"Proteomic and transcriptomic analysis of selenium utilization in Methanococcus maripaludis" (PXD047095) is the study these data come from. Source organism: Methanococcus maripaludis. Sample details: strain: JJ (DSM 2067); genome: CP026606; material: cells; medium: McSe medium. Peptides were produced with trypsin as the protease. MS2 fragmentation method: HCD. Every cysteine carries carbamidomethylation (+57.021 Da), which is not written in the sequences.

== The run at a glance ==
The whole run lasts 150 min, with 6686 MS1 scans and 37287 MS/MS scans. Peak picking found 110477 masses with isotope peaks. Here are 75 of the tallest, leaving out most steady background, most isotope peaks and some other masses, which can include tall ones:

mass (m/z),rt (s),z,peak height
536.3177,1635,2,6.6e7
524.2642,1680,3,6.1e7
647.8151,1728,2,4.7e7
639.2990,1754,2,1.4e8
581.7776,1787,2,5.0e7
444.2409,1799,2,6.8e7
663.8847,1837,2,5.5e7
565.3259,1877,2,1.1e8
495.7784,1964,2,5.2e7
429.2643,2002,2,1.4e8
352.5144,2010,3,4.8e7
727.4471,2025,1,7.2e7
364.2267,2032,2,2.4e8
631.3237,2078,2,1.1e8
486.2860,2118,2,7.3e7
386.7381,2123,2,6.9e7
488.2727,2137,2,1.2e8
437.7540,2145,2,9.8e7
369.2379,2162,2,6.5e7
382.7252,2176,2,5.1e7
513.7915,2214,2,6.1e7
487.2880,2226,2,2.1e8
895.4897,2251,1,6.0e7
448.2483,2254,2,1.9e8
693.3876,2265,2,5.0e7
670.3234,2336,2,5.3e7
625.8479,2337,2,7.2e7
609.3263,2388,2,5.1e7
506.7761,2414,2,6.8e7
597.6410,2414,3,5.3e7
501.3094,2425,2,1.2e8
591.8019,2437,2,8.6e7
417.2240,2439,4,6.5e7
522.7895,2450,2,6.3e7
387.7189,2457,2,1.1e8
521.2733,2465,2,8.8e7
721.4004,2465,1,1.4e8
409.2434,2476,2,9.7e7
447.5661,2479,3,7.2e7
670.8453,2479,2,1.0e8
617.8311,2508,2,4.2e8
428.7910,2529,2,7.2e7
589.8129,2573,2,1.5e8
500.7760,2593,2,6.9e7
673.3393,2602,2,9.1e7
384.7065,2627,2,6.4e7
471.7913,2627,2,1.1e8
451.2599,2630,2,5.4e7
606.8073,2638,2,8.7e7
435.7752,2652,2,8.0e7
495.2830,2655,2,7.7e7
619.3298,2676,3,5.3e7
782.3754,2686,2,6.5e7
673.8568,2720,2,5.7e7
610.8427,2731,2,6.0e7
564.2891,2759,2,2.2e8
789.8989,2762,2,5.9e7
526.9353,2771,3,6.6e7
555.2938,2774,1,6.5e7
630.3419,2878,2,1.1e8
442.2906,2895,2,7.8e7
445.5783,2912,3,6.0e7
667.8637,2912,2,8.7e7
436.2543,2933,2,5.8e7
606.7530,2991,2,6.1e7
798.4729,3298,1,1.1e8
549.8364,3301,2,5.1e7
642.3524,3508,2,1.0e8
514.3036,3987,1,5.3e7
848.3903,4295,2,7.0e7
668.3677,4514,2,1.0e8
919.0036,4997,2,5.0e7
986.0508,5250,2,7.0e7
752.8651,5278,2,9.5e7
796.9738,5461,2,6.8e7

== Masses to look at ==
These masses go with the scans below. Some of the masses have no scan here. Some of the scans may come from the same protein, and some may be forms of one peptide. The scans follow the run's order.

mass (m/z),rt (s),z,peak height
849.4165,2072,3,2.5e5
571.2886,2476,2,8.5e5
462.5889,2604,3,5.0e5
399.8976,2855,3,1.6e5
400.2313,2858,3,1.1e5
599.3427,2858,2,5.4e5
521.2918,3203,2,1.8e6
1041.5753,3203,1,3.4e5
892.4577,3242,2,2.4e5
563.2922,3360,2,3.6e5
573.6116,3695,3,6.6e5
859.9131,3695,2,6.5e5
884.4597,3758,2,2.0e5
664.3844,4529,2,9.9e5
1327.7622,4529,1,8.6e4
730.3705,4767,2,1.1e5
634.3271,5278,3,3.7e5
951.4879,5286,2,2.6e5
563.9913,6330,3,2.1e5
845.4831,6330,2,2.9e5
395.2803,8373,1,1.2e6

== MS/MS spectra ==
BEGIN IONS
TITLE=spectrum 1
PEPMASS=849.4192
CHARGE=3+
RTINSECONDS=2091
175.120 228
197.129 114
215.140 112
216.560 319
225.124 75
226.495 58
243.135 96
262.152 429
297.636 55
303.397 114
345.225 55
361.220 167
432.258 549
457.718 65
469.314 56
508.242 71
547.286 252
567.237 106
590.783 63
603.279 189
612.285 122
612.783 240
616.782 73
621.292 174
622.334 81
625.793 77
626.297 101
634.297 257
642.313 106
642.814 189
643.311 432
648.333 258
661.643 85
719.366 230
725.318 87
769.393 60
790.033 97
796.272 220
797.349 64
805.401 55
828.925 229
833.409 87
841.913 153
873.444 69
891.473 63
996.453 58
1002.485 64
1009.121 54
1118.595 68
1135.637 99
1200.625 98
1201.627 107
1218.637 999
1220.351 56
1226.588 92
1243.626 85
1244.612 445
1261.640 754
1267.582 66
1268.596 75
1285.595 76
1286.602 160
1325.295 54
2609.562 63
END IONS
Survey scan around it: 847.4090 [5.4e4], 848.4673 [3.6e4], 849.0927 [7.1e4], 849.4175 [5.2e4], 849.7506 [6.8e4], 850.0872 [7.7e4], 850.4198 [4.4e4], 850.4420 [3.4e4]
Ions assigned: none
Putative peptide: none found

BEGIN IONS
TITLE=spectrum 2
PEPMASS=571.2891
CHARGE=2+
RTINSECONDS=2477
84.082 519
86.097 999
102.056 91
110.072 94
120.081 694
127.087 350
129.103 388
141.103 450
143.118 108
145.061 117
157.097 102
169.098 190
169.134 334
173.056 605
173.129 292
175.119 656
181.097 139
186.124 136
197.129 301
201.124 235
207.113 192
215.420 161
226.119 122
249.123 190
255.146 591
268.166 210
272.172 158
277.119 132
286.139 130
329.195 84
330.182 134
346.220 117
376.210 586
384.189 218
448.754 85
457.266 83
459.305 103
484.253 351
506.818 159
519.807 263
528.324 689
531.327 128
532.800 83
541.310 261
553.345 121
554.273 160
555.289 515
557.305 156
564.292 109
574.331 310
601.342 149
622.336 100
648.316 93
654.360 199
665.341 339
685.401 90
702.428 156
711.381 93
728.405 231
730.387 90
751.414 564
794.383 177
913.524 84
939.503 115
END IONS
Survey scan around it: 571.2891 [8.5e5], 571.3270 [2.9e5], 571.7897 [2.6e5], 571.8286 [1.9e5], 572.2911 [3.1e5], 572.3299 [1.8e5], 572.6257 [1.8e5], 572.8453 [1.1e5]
Ions assigned: {"y1 +R": 175.119, "y2 +K[Carbamyl]": 346.220, "y4 +AM[Oxidation]": 564.292, "y5 +T": 665.341, "y6 +E": 794.383, "b2 +LS": 201.124, "y2-NH3": 329.195, "y5-CH4SO": 601.342, "y5-NH3": 648.316, "y6-CH4SO": 730.387, "b3-H2O": 330.182, "a2": 173.129, "immonium L/I": 86.097, "immonium E": 102.056, "immonium F": 120.081}
Putative peptide: LSFETAM[Oxidation]K[Carbamyl]R
Est. probability: 90%
From: Aspartate carbamoyltransferase catalytic subunit (pyrB, Q6LWQ0)

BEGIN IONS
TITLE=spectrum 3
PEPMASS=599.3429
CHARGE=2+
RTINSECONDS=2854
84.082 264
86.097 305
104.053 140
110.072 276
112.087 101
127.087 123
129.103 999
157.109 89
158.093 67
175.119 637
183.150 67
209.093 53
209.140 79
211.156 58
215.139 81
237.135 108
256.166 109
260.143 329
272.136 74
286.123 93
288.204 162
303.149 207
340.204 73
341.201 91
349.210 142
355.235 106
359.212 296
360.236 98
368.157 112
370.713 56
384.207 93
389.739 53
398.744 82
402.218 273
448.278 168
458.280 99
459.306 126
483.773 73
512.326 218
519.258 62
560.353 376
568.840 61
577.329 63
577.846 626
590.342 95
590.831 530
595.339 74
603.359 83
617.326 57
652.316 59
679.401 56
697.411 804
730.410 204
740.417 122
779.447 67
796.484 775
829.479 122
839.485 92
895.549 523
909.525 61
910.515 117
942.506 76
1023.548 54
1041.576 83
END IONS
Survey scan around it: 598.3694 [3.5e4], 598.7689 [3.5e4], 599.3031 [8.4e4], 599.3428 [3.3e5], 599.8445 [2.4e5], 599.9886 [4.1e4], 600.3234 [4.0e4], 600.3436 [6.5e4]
Ions assigned: {"y1 +R": 175.119, "y6": 779.447, "y7 +Y": 942.506, "y8 +V": 1041.576, "b7": 909.525, "y1-H2O": 157.109, "y1-NH3": 158.093, "y2-NH3": 272.136, "b3-NH3": 402.218, "parent-H2O^2": 590.342, "parent-NH3^2": 590.831, "immonium L/I": 86.097, "immonium R-NH3": 112.087}
Putative peptide: RVYYTLINR
Est. probability: 99%
From: 2-phosphoglycerate kinase (pgk2, Q6LXC1)

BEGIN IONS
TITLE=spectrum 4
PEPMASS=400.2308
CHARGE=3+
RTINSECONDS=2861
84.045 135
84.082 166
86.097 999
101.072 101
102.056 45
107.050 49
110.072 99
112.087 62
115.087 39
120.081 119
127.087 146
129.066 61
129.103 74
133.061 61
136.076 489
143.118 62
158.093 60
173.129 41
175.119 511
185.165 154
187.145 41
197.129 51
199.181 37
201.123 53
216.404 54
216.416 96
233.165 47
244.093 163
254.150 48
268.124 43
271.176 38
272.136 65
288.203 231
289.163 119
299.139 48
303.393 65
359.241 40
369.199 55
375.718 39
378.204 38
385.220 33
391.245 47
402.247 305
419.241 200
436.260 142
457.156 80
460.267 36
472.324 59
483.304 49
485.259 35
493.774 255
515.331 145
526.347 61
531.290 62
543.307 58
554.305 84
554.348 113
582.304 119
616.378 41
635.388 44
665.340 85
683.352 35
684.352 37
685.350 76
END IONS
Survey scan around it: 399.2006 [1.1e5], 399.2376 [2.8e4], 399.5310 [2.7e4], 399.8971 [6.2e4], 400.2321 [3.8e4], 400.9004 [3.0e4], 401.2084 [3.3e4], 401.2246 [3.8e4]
Ions assigned: {"y1 +R": 175.119, "y2 +N": 289.163, "y3 +I": 402.247, "y4 +L": 515.331, "y5 +T": 616.378, "b3 +RVY": 419.241, "b4 +Y": 582.304, "b5 +T": 683.352, "y1-NH3": 158.093, "y2-NH3": 272.136, "y3-NH3": 385.220, "b5-H2O": 665.340, "a3": 391.245, "a4": 554.305, "internal YTL": 378.204, "immonium L/I": 86.097, "immonium R-NH3": 112.087, "immonium Y": 136.076, "b5 isotope": 684.352}
Putative peptide: RVYYTLINR at M+1
Est. probability: 99%
From: 2-phosphoglycerate kinase (pgk2, Q6LXC1)

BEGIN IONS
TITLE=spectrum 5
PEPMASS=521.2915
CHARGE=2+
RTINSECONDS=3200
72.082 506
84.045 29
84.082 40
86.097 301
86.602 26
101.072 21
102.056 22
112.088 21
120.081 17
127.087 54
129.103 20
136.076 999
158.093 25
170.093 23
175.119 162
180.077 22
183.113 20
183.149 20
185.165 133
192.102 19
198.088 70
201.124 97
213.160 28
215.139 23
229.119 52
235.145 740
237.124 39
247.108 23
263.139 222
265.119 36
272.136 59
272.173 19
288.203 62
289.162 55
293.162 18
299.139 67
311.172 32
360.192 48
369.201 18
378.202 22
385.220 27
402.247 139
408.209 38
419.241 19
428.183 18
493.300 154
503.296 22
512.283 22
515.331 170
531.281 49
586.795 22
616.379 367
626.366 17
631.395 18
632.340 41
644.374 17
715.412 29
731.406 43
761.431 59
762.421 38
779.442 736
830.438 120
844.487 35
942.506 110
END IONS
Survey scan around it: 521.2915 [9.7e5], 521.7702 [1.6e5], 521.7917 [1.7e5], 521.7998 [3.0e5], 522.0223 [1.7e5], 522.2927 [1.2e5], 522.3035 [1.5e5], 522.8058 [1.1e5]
Relative to scan 3, this peptide measures about 156.10 Da lighter. The peaks in common include scan 3's y1, y6 and y7.
Ions assigned: {"y1 +R": 175.119, "y2 +N": 289.162, "y3 +I": 402.247, "y4 +L": 515.331, "y5 +T": 616.379, "y6 +Y": 779.442, "y7 +Y": 942.506, "b2 +VY": 263.139, "y1-NH3": 158.093, "y2-NH3": 272.136, "y3-NH3": 385.220, "y6-H2O": 761.431, "y6-NH3": 762.421, "a2": 235.145, "parent-H2O^2": 512.283, "internal TL": 215.139, "internal YT-CO": 237.124, "internal YT-H2O": 247.108, "internal YT": 265.119, "internal YTL-H2O": 360.192, "internal YTL": 378.202, "internal YYT": 428.183, "immonium V": 72.082, "immonium L/I": 86.097, "immonium R-NH3": 112.088, "immonium Y": 136.076}
Putative peptide: VYYTLINR
Est. probability: 99%
From: 2-phosphoglycerate kinase (pgk2, Q6LXC1)

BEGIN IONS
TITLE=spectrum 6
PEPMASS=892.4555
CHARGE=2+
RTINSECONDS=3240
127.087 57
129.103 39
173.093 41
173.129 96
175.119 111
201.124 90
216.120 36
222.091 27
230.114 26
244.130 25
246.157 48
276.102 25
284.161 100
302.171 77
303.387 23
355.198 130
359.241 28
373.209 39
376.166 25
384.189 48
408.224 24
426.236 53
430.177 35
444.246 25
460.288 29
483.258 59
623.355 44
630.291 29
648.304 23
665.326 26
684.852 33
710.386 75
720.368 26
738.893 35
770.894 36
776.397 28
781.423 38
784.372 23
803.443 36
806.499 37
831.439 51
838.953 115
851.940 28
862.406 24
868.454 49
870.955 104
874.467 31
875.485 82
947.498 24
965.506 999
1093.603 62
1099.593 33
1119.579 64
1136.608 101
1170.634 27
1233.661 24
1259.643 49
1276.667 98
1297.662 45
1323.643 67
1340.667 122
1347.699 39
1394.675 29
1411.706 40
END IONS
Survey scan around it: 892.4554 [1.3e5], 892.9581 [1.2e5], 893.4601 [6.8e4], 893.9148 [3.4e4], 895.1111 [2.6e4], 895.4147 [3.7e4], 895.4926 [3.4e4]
Ions assigned: {"y1 +R": 175.119, "y2 +A": 246.157, "y3 +L": 359.241, "y4 +T": 460.288, "y5 +Y": 623.355, "y6 +S": 710.386, "y7 +A": 781.423, "y8 +S": 868.454, "y9 +P": 965.506, "y9^2": 483.258, "y10 +K[Carbamyl]": 1136.608, "y12 +GM[Oxidation]": 1340.667, "y13 +A": 1411.706, "b2 +SL": 201.124, "b3 +T": 302.171, "b4 +A": 373.209, "b5 +A": 444.246, "b7 +GM[Oxidation]": 648.304, "y9-H2O": 947.498, "y10-NH3": 1119.579, "y12-CH4SO": 1276.667, "y12-NH3": 1323.643, "y13-CH4SO": 1347.699, "y13-NH3": 1394.675, "b3-H2O": 284.161, "b4-H2O": 355.198, "b5-H2O": 426.236, "b7-H2O": 630.291, "a2": 173.129, "internal TA": 173.093, "internal TAA": 244.130, "internal AGM[Oxidation]": 276.102, "internal GM[Oxidation]K[Carbamyl]": 376.166}
Putative peptide: SLTAAGM[Oxidation]K[Carbamyl]PSASYTLAR
Est. probability: 90%
From: 2-phosphoglycerate kinase (pgk2, Q6LXC1)

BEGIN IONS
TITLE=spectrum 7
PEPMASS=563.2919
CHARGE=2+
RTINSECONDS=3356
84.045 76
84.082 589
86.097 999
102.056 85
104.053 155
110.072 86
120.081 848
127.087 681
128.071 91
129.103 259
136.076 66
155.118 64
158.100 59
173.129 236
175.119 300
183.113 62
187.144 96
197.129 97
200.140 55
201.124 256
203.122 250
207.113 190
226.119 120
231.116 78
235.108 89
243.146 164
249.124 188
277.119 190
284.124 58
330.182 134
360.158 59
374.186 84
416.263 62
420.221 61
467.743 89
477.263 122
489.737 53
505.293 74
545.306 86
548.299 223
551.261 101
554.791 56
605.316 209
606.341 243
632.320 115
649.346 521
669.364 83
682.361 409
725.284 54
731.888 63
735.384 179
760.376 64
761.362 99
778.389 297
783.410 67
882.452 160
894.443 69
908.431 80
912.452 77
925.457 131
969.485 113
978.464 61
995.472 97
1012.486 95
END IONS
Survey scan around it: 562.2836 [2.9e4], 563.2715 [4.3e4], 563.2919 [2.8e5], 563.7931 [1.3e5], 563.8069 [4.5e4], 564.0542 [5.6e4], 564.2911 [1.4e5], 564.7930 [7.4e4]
Against scan 2, the neutral mass is about 15.99 Da lighter. Recurring here: that scan's b2 and y1. Shifted by that mass: scan 2's y4 to 548.299, y5 to 649.346, y6 to 778.389.
Ions assigned: {"y1 +R": 175.119, "y3 +MK[Carbamyl]": 477.263, "y4 +A": 548.299, "y5 +T": 649.346, "y6 +E": 778.389, "y7 +F": 925.457, "y8 +S": 1012.486, "b2 +LS": 201.124, "y5-NH3": 632.320, "y6-H2O": 760.376, "y6-NH3": 761.362, "y7-NH3": 908.431, "y8-NH3": 995.472, "b2-H2O": 183.113, "b3-H2O": 330.182, "a2": 173.129, "internal SF-CO": 207.113, "internal SF": 235.108, "internal FE-CO": 249.124, "internal FE": 277.119, "internal AMK[Carbamyl]": 374.186, "immonium E-H2O": 84.045, "immonium L/I": 86.097, "immonium E": 102.056, "immonium M": 104.053, "immonium F": 120.081}
Putative peptide: LSFETAMK[Carbamyl]R
Est. probability: 90%
From: Aspartate carbamoyltransferase catalytic subunit (pyrB, Q6LWQ0)

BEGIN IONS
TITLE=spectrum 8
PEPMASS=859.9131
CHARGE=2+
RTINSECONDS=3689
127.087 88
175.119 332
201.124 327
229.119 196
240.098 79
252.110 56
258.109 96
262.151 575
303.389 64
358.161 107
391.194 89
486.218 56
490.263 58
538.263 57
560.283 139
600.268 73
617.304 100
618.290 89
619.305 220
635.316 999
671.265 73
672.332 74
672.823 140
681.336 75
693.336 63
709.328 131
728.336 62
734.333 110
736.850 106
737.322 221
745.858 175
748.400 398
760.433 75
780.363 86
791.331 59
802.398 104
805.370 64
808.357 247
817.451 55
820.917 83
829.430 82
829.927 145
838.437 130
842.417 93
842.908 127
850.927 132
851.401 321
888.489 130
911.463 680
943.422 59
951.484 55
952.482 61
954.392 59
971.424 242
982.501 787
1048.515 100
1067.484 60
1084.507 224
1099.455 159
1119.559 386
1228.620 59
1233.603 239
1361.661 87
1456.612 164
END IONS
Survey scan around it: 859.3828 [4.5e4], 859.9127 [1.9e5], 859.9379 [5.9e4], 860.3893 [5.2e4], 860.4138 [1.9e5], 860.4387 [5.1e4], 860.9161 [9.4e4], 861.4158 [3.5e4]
Ions assigned: {"y1 +R": 175.119, "y3 +SE": 391.194, "y4 +F": 538.263, "y5 +P": 635.316, "y6 +L": 748.400, "y7 +Y": 911.463, "y8 +A": 982.501, "y9 +H": 1119.559, "y9^2": 560.283, "y10 +N": 1233.603, "y10^2": 617.304, "y11 +Q": 1361.661, "y11^2": 681.336, "y12^2 +E": 745.858, "y13^2 +I": 802.398, "b2 +DI": 229.119, "b3 +E": 358.161, "b4 +Q": 486.218, "b5 +N": 600.268, "b6 +H": 737.322, "b7 +A": 808.357, "b8 +Y": 971.424, "b9 +L": 1084.507, "y5-NH3": 618.290, "y11-H2O^2": 672.332, "y11-NH3^2": 672.823, "y12-H2O^2": 736.850, "b7-NH3": 791.331, "b8-NH3": 954.392, "b9-NH3": 1067.484, "a2": 201.124, "a6": 709.328, "a7": 780.363, "a8": 943.422, "parent-NH3^2": 851.401, "internal EQ-H2O": 240.098, "internal NH": 252.110, "internal EQ": 258.109}
Putative peptide: DIEQNHAYLPFSER
Est. probability: 99%
From: Methionine aminopeptidase (mapB, A0A2L1CBT0)

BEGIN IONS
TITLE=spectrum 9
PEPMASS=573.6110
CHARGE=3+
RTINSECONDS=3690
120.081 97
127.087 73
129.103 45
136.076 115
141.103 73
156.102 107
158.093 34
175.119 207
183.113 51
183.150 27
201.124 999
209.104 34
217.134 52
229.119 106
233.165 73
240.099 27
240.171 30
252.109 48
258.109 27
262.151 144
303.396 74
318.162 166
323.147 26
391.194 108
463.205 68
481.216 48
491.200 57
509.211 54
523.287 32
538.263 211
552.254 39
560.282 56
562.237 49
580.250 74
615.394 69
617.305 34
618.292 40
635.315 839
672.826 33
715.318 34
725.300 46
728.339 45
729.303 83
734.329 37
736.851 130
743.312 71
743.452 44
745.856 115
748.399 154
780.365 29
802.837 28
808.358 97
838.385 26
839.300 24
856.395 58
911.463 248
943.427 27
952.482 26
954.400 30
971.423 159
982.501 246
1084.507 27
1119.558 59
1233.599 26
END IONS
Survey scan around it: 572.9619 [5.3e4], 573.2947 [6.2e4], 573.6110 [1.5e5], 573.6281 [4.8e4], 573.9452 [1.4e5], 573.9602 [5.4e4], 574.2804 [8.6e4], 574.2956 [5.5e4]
The same neutral mass as scan 8, in a different charge state and at about the same time. Shared peaks include that scan's y6, y7, y8, y9, y9^2, y10, y10^2 and y12^2.
Ions assigned: {"y1 +R": 175.119, "y3 +SE": 391.194, "y4 +F": 538.263, "y5 +P": 635.315, "y5^2": 318.162, "y6 +L": 748.399, "y7 +Y": 911.463, "y8 +A": 982.501, "y9 +H": 1119.558, "y9^2": 560.282, "y10 +N": 1233.599, "y10^2": 617.305, "y12^2 +EQ": 745.856, "b2 +DI": 229.119, "b7": 808.358, "b8 +Y": 971.423, "b9 +L": 1084.507, "y1-NH3": 158.093, "y5-NH3": 618.292, "y11-NH3^2": 672.826, "y12-H2O^2": 736.851, "b8-NH3": 954.400, "a2": 201.124, "a7": 780.365, "a8": 943.427, "internal HA": 209.104, "internal EQ-H2O": 240.099, "internal NH": 252.109, "internal EQ": 258.109, "internal NHA": 323.147, "internal EQNH": 509.211, "immonium F": 120.081, "immonium Y": 136.076}
Putative peptide: DIEQNHAYLPFSER
Est. probability: 99%
From: Methionine aminopeptidase (mapB, A0A2L1CBT0)

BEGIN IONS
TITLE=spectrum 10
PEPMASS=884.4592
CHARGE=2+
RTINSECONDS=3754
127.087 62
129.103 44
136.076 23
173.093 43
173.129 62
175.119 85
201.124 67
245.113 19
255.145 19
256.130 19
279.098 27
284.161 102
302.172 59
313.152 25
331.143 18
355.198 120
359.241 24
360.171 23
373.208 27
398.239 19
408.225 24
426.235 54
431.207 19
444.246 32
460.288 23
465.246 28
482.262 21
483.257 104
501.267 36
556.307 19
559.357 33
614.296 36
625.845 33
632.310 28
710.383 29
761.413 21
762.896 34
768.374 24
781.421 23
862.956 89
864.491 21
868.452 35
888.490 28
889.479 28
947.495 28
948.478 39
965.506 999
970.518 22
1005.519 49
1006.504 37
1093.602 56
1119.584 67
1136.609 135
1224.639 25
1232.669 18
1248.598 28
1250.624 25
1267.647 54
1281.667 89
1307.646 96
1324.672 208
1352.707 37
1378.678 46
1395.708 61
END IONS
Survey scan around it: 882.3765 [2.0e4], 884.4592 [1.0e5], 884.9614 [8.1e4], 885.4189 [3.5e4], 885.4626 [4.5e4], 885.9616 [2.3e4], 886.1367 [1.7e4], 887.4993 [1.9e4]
Relative to scan 6, the neutral mass is about 15.99 Da lighter. Shared peaks include that scan's y3, y4, y6, y7, y8, y9, y9^2 and y10. Moved by the same mass: that scan's b7 to 632.310, y12 to 1324.672, y13 to 1395.708.
Ions assigned: {"y1 +R": 175.119, "y3 +LA": 359.241, "y4 +T": 460.288, "y6 +SY": 710.383, "y7 +A": 781.421, "y8 +S": 868.452, "y9 +P": 965.506, "y9^2": 483.257, "y10 +K[Carbamyl]": 1136.609, "y11 +M": 1267.647, "y12 +G": 1324.672, "y13 +A": 1395.708, "b2 +SL": 201.124, "b3 +T": 302.172, "b4 +A": 373.208, "b5 +A": 444.246, "b6 +G": 501.267, "b7 +M": 632.310, "y9-H2O": 947.495, "y9-NH3": 948.478, "y10-NH3": 1119.584, "y11-NH3": 1250.624, "y12-NH3": 1307.646, "y13-NH3": 1378.678, "b3-H2O": 284.161, "b4-H2O": 355.198, "b5-H2O": 426.235, "b7-H2O": 614.296, "a2": 173.129, "internal TA": 173.093, "internal PSA": 256.130, "internal AAGM": 331.143, "internal GMK[Carbamyl]": 360.171, "internal AGMK[Carbamyl]": 431.207, "immonium Y": 136.076}
Putative peptide: SLTAAGMK[Carbamyl]PSASYTLAR
Est. probability: 90%
From: 2-phosphoglycerate kinase (pgk2, Q6LXC1)

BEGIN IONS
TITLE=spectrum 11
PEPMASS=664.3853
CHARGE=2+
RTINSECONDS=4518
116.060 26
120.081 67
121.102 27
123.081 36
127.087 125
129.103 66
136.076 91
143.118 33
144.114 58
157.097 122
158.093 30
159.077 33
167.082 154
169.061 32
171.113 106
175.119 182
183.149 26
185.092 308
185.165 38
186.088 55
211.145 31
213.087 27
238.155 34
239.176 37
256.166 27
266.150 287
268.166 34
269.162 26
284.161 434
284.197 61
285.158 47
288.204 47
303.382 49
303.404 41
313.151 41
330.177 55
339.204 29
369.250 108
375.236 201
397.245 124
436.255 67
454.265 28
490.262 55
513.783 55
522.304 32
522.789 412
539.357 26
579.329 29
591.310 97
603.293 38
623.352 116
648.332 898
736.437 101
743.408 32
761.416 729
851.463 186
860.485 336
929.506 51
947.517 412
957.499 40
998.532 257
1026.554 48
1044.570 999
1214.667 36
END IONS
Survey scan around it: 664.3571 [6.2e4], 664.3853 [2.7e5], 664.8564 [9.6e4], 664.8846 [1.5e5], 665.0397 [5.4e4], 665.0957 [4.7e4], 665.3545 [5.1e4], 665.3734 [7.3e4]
Ions assigned: {"y1 +R": 175.119, "y2 +I": 288.204, "y3 +S": 375.236, "y4 +D": 490.262, "y5 +T": 591.310, "y6 +G": 648.332, "y7 +I": 761.416, "y8 +V": 860.485, "y9 +S": 947.517, "y10 +P": 1044.570, "y10^2": 522.789, "y11^2 +I": 579.329, "y12 +G": 1214.667, "b2 +LG": 171.113, "b3 +I": 284.197, "y1-NH3": 158.093, "y7-H2O": 743.408, "y9-H2O": 929.506, "y10-H2O": 1026.554, "y10-H2O^2": 513.783, "a2": 143.118, "internal PS-CO": 157.097, "internal GT": 159.077, "internal PS-H2O": 167.082, "internal IP-CO": 183.149, "internal PS": 185.092, "internal IP": 211.145, "internal PSV-H2O": 266.150, "internal GIP": 268.166, "internal PSV": 284.161, "internal IPSV": 397.245, "internal PSVIG": 454.265}
Putative peptide: LGIPSVIGTDSIR
Est. probability: 99%
From: 2-phosphoglycerate kinase (pgk2, Q6LXC1)

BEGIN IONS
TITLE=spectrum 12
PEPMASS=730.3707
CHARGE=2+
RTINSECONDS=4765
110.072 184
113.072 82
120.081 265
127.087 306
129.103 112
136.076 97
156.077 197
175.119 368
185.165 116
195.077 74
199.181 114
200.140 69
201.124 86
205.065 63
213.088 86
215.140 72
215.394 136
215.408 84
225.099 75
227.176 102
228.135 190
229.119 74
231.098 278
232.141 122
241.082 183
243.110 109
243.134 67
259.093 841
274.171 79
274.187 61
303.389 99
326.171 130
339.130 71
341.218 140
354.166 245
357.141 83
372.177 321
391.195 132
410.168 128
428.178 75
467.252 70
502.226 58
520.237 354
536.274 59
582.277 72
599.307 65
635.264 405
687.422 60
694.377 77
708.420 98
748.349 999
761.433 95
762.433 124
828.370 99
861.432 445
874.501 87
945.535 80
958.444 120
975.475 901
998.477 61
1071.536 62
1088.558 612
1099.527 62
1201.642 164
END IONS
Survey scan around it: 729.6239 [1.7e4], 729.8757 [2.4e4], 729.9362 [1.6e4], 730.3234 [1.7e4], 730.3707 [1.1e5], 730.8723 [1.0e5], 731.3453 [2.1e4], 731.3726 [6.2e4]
Ions assigned: {"y1 +R": 175.119, "y3 +SE": 391.195, "y4 +E": 520.237, "y5 +D": 635.264, "y6 +L": 748.349, "y7 +I": 861.432, "y8 +N": 975.475, "y9 +L": 1088.558, "y10 +I": 1201.642, "b2 +EE": 259.093, "b3 +I": 372.177, "b5 +LN": 599.307, "y4-H2O": 502.226, "y8-NH3": 958.444, "y9-NH3": 1071.536, "y9-NH3^2": 536.274, "b2-H2O": 241.082, "b3-H2O": 354.166, "b4-H2O": 467.252, "b5-NH3": 582.277, "b6-H2O": 694.377, "a2": 231.098, "internal IL-CO": 199.181, "internal LN-CO": 200.140, "internal LD-CO": 201.124, "internal EI-CO": 215.140, "internal IL": 227.176, "internal LN": 228.135, "internal LD": 229.119, "internal EI": 243.134, "internal ILN": 341.218}
Putative peptide: EEILNILDESER
Est. probability: 99%
From: Aspartate carbamoyltransferase catalytic subunit (pyrB, Q6LWQ0)

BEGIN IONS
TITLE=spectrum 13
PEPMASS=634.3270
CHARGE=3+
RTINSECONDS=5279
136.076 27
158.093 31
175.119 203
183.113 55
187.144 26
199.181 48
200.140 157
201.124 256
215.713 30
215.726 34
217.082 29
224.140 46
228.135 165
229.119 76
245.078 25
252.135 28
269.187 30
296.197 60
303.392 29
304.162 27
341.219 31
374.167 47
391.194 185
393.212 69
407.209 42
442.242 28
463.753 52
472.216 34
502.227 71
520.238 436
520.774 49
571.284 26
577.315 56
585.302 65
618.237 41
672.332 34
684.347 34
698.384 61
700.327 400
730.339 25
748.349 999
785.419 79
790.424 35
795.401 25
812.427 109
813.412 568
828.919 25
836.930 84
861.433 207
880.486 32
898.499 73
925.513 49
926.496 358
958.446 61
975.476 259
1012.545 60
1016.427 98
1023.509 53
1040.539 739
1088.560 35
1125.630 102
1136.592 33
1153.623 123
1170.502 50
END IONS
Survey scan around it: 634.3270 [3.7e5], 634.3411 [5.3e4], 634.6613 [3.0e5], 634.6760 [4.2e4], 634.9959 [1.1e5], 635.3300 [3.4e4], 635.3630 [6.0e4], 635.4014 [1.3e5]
Relative to scan 12, this peptide measures about 441.23 Da heavier. The peaks in common include scan 12's y1, y3, y4, y6, y7, y8 and y9. Shifted by that mass: scan 12's b2 to 700.327 (b6 here), b3 to 813.412 (b7 here), b5 to 1040.539 (b9 here).
Ions assigned: {"y1 +R": 175.119, "y2 +E": 304.162, "y3 +S": 391.194, "y4 +E": 520.238, "y6 +LD": 748.349, "y7 +I": 861.433, "y8 +N": 975.476, "y9 +L": 1088.560, "y14^2": 836.930, "b2 +DI": 229.119, "b4 +GR": 442.242, "b5 +E": 571.284, "b6 +E": 700.327, "b7 +I": 813.412, "b7^2": 407.209, "b8 +L": 926.496, "b8^2": 463.753, "b9 +N": 1040.539, "b9^2": 520.774, "b10 +I": 1153.623, "b10^2": 577.315, "y1-NH3": 158.093, "y3-NH3": 374.167, "y4-H2O": 502.227, "y5-NH3": 618.237, "y6-H2O": 730.339, "y8-NH3": 958.446, "b7-H2O": 795.401, "b9-NH3": 1023.509, "b10-NH3": 1136.592, "a2": 201.124, "a6": 672.332, "a7": 785.419, "a8": 898.499, "a9": 1012.545, "a10": 1125.630, "internal LN-CO": 200.140, "internal ES": 217.082, "internal LN": 228.135, "internal DE": 245.078, "internal ILN": 341.219, "internal GREE": 472.216}
Putative peptide: DIGREEILNILDESER
Est. probability: 99%
From: Aspartate carbamoyltransferase catalytic subunit (pyrB, Q6LWQ0)

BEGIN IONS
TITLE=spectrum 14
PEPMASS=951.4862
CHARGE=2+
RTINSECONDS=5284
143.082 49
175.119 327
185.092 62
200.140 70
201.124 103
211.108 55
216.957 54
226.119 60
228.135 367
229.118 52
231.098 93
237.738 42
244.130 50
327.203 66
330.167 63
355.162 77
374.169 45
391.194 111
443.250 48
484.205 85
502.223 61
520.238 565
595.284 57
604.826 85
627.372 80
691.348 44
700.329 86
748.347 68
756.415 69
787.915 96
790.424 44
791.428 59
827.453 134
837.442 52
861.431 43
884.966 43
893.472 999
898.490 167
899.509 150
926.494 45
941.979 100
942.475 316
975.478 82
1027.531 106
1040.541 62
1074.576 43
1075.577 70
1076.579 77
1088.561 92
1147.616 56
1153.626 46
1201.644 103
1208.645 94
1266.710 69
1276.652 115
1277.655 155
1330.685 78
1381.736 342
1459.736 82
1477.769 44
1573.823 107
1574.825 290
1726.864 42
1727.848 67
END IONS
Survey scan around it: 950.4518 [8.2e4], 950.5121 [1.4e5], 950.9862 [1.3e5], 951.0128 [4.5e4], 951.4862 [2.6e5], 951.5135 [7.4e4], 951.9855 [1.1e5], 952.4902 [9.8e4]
Ions assigned: {"y1 +R": 175.119, "y3 +SE": 391.194, "y4 +E": 520.238, "y6 +LD": 748.347, "y7 +I": 861.431, "y8 +N": 975.478, "y9 +L": 1088.561, "y10 +I": 1201.644, "y11 +E": 1330.685, "y12 +E": 1459.736, "y15^2 +IGR": 893.472, "b2 +DI": 229.118, "b6": 700.329, "b8 +IL": 926.494, "b9 +N": 1040.541, "b10 +I": 1153.626, "b11 +L": 1266.710, "b12 +D": 1381.736, "b15 +ESE": 1726.864, "y3-NH3": 374.169, "y4-H2O": 502.223, "y15-NH3^2": 884.966, "b2-H2O": 211.108, "a2": 201.124, "parent-H2O^2": 941.979, "parent-NH3^2": 942.475, "internal LN-CO": 200.140, "internal LN": 228.135}
Putative peptide: DIGREEILNILDESER at M+1
Est. probability: 99%
From: Aspartate carbamoyltransferase catalytic subunit (pyrB, Q6LWQ0)

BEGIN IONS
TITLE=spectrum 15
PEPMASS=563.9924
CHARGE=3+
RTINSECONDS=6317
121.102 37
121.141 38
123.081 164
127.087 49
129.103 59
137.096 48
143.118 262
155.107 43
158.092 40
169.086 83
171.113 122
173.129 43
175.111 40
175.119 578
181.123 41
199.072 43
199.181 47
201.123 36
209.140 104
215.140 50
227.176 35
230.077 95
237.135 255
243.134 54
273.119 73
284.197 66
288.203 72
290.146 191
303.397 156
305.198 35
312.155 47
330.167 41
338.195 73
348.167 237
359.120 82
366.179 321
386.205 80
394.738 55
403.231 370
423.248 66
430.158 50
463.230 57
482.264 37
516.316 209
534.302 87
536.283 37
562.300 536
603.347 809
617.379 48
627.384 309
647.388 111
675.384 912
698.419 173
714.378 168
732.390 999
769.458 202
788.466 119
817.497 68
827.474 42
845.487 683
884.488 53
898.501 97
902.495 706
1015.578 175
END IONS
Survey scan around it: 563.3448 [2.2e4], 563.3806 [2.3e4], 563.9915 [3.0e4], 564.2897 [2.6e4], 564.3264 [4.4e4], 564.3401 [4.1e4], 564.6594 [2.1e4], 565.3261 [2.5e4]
Ions assigned: {"y1 +R": 175.119, "y2 +D": 290.146, "y3 +I": 403.231, "y4 +I": 516.316, "y5 +S": 603.347, "y6 +E": 732.390, "y8 +GI": 902.495, "y9 +L": 1015.578, "b2 +HV": 237.135, "b3 +E": 366.179, "b4 +P": 463.230, "b5 +V": 562.300, "b6 +L": 675.384, "b6^2": 338.195, "b7 +L": 788.466, "b7^2": 394.738, "b8 +G": 845.487, "b8^2": 423.248, "y1-NH3": 158.092, "y2-NH3": 273.119, "y3-NH3": 386.205, "y6-H2O": 714.378, "y8-H2O": 884.488, "b3-H2O": 348.167, "b8-H2O": 827.474, "a2": 209.140, "a5": 534.302, "a6": 647.388, "a8": 817.497, "internal LG-CO": 143.118, "internal LG": 171.113, "internal SI-CO": 173.129, "internal LL-CO": 199.181, "internal SI": 201.123, "internal IE-CO": 215.140, "internal LL": 227.176, "internal IE": 243.134, "internal LLG": 284.197, "internal IES-H2O": 312.155, "internal IES": 330.167}
Putative peptide: HVEPVLLGIESIIDR
Est. probability: 99%
From: 2-phosphoglycerate kinase (pgk2, Q6LXC1)

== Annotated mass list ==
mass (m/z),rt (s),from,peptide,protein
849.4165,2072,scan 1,unassigned,-
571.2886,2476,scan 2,LSFETAM[Oxidation]K[Carbamyl]R,pyrB
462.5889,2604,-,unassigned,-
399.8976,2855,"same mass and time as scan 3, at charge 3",RVYYTLINR,pgk2
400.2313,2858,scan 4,RVYYTLINR at M+1,pgk2
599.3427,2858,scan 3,RVYYTLINR,pgk2
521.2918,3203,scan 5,VYYTLINR,pgk2
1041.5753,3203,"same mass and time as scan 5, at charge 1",VYYTLINR,pgk2
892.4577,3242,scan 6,SLTAAGM[Oxidation]K[Carbamyl]PSASYTLAR,pgk2
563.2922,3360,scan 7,LSFETAMK[Carbamyl]R,pyrB
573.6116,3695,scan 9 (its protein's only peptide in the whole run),DIEQNHAYLPFSER,mapB (rests on one peptide)
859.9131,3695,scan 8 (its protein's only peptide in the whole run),DIEQNHAYLPFSER,mapB (rests on one peptide)
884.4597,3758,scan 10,SLTAAGMK[Carbamyl]PSASYTLAR,pgk2
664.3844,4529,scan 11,LGIPSVIGTDSIR,pgk2
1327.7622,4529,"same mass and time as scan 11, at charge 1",LGIPSVIGTDSIR,pgk2
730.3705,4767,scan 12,EEILNILDESER,pyrB
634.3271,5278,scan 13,DIGREEILNILDESER,pyrB
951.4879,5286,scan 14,DIGREEILNILDESER at M+1,pyrB
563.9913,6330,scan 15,HVEPVLLGIESIIDR,pgk2
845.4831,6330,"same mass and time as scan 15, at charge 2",HVEPVLLGIESIIDR,pgk2
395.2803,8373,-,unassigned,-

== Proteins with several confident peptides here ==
- Scans 2, 7, 12, 13 and 14: 3 peptides of Aspartate carbamoyltransferase catalytic subunit (pyrB, Q6LWQ0). These scans cover residues 9-24 and 56-64 of its 302 residues.
- Scans 3, 4, 5, 6, 10, 11 and 15: 5 peptides of 2-phosphoglycerate kinase (pgk2, Q6LXC1). These scans cover residues 28-44, 66-74, 118-130 and 177-191 of its 312 residues.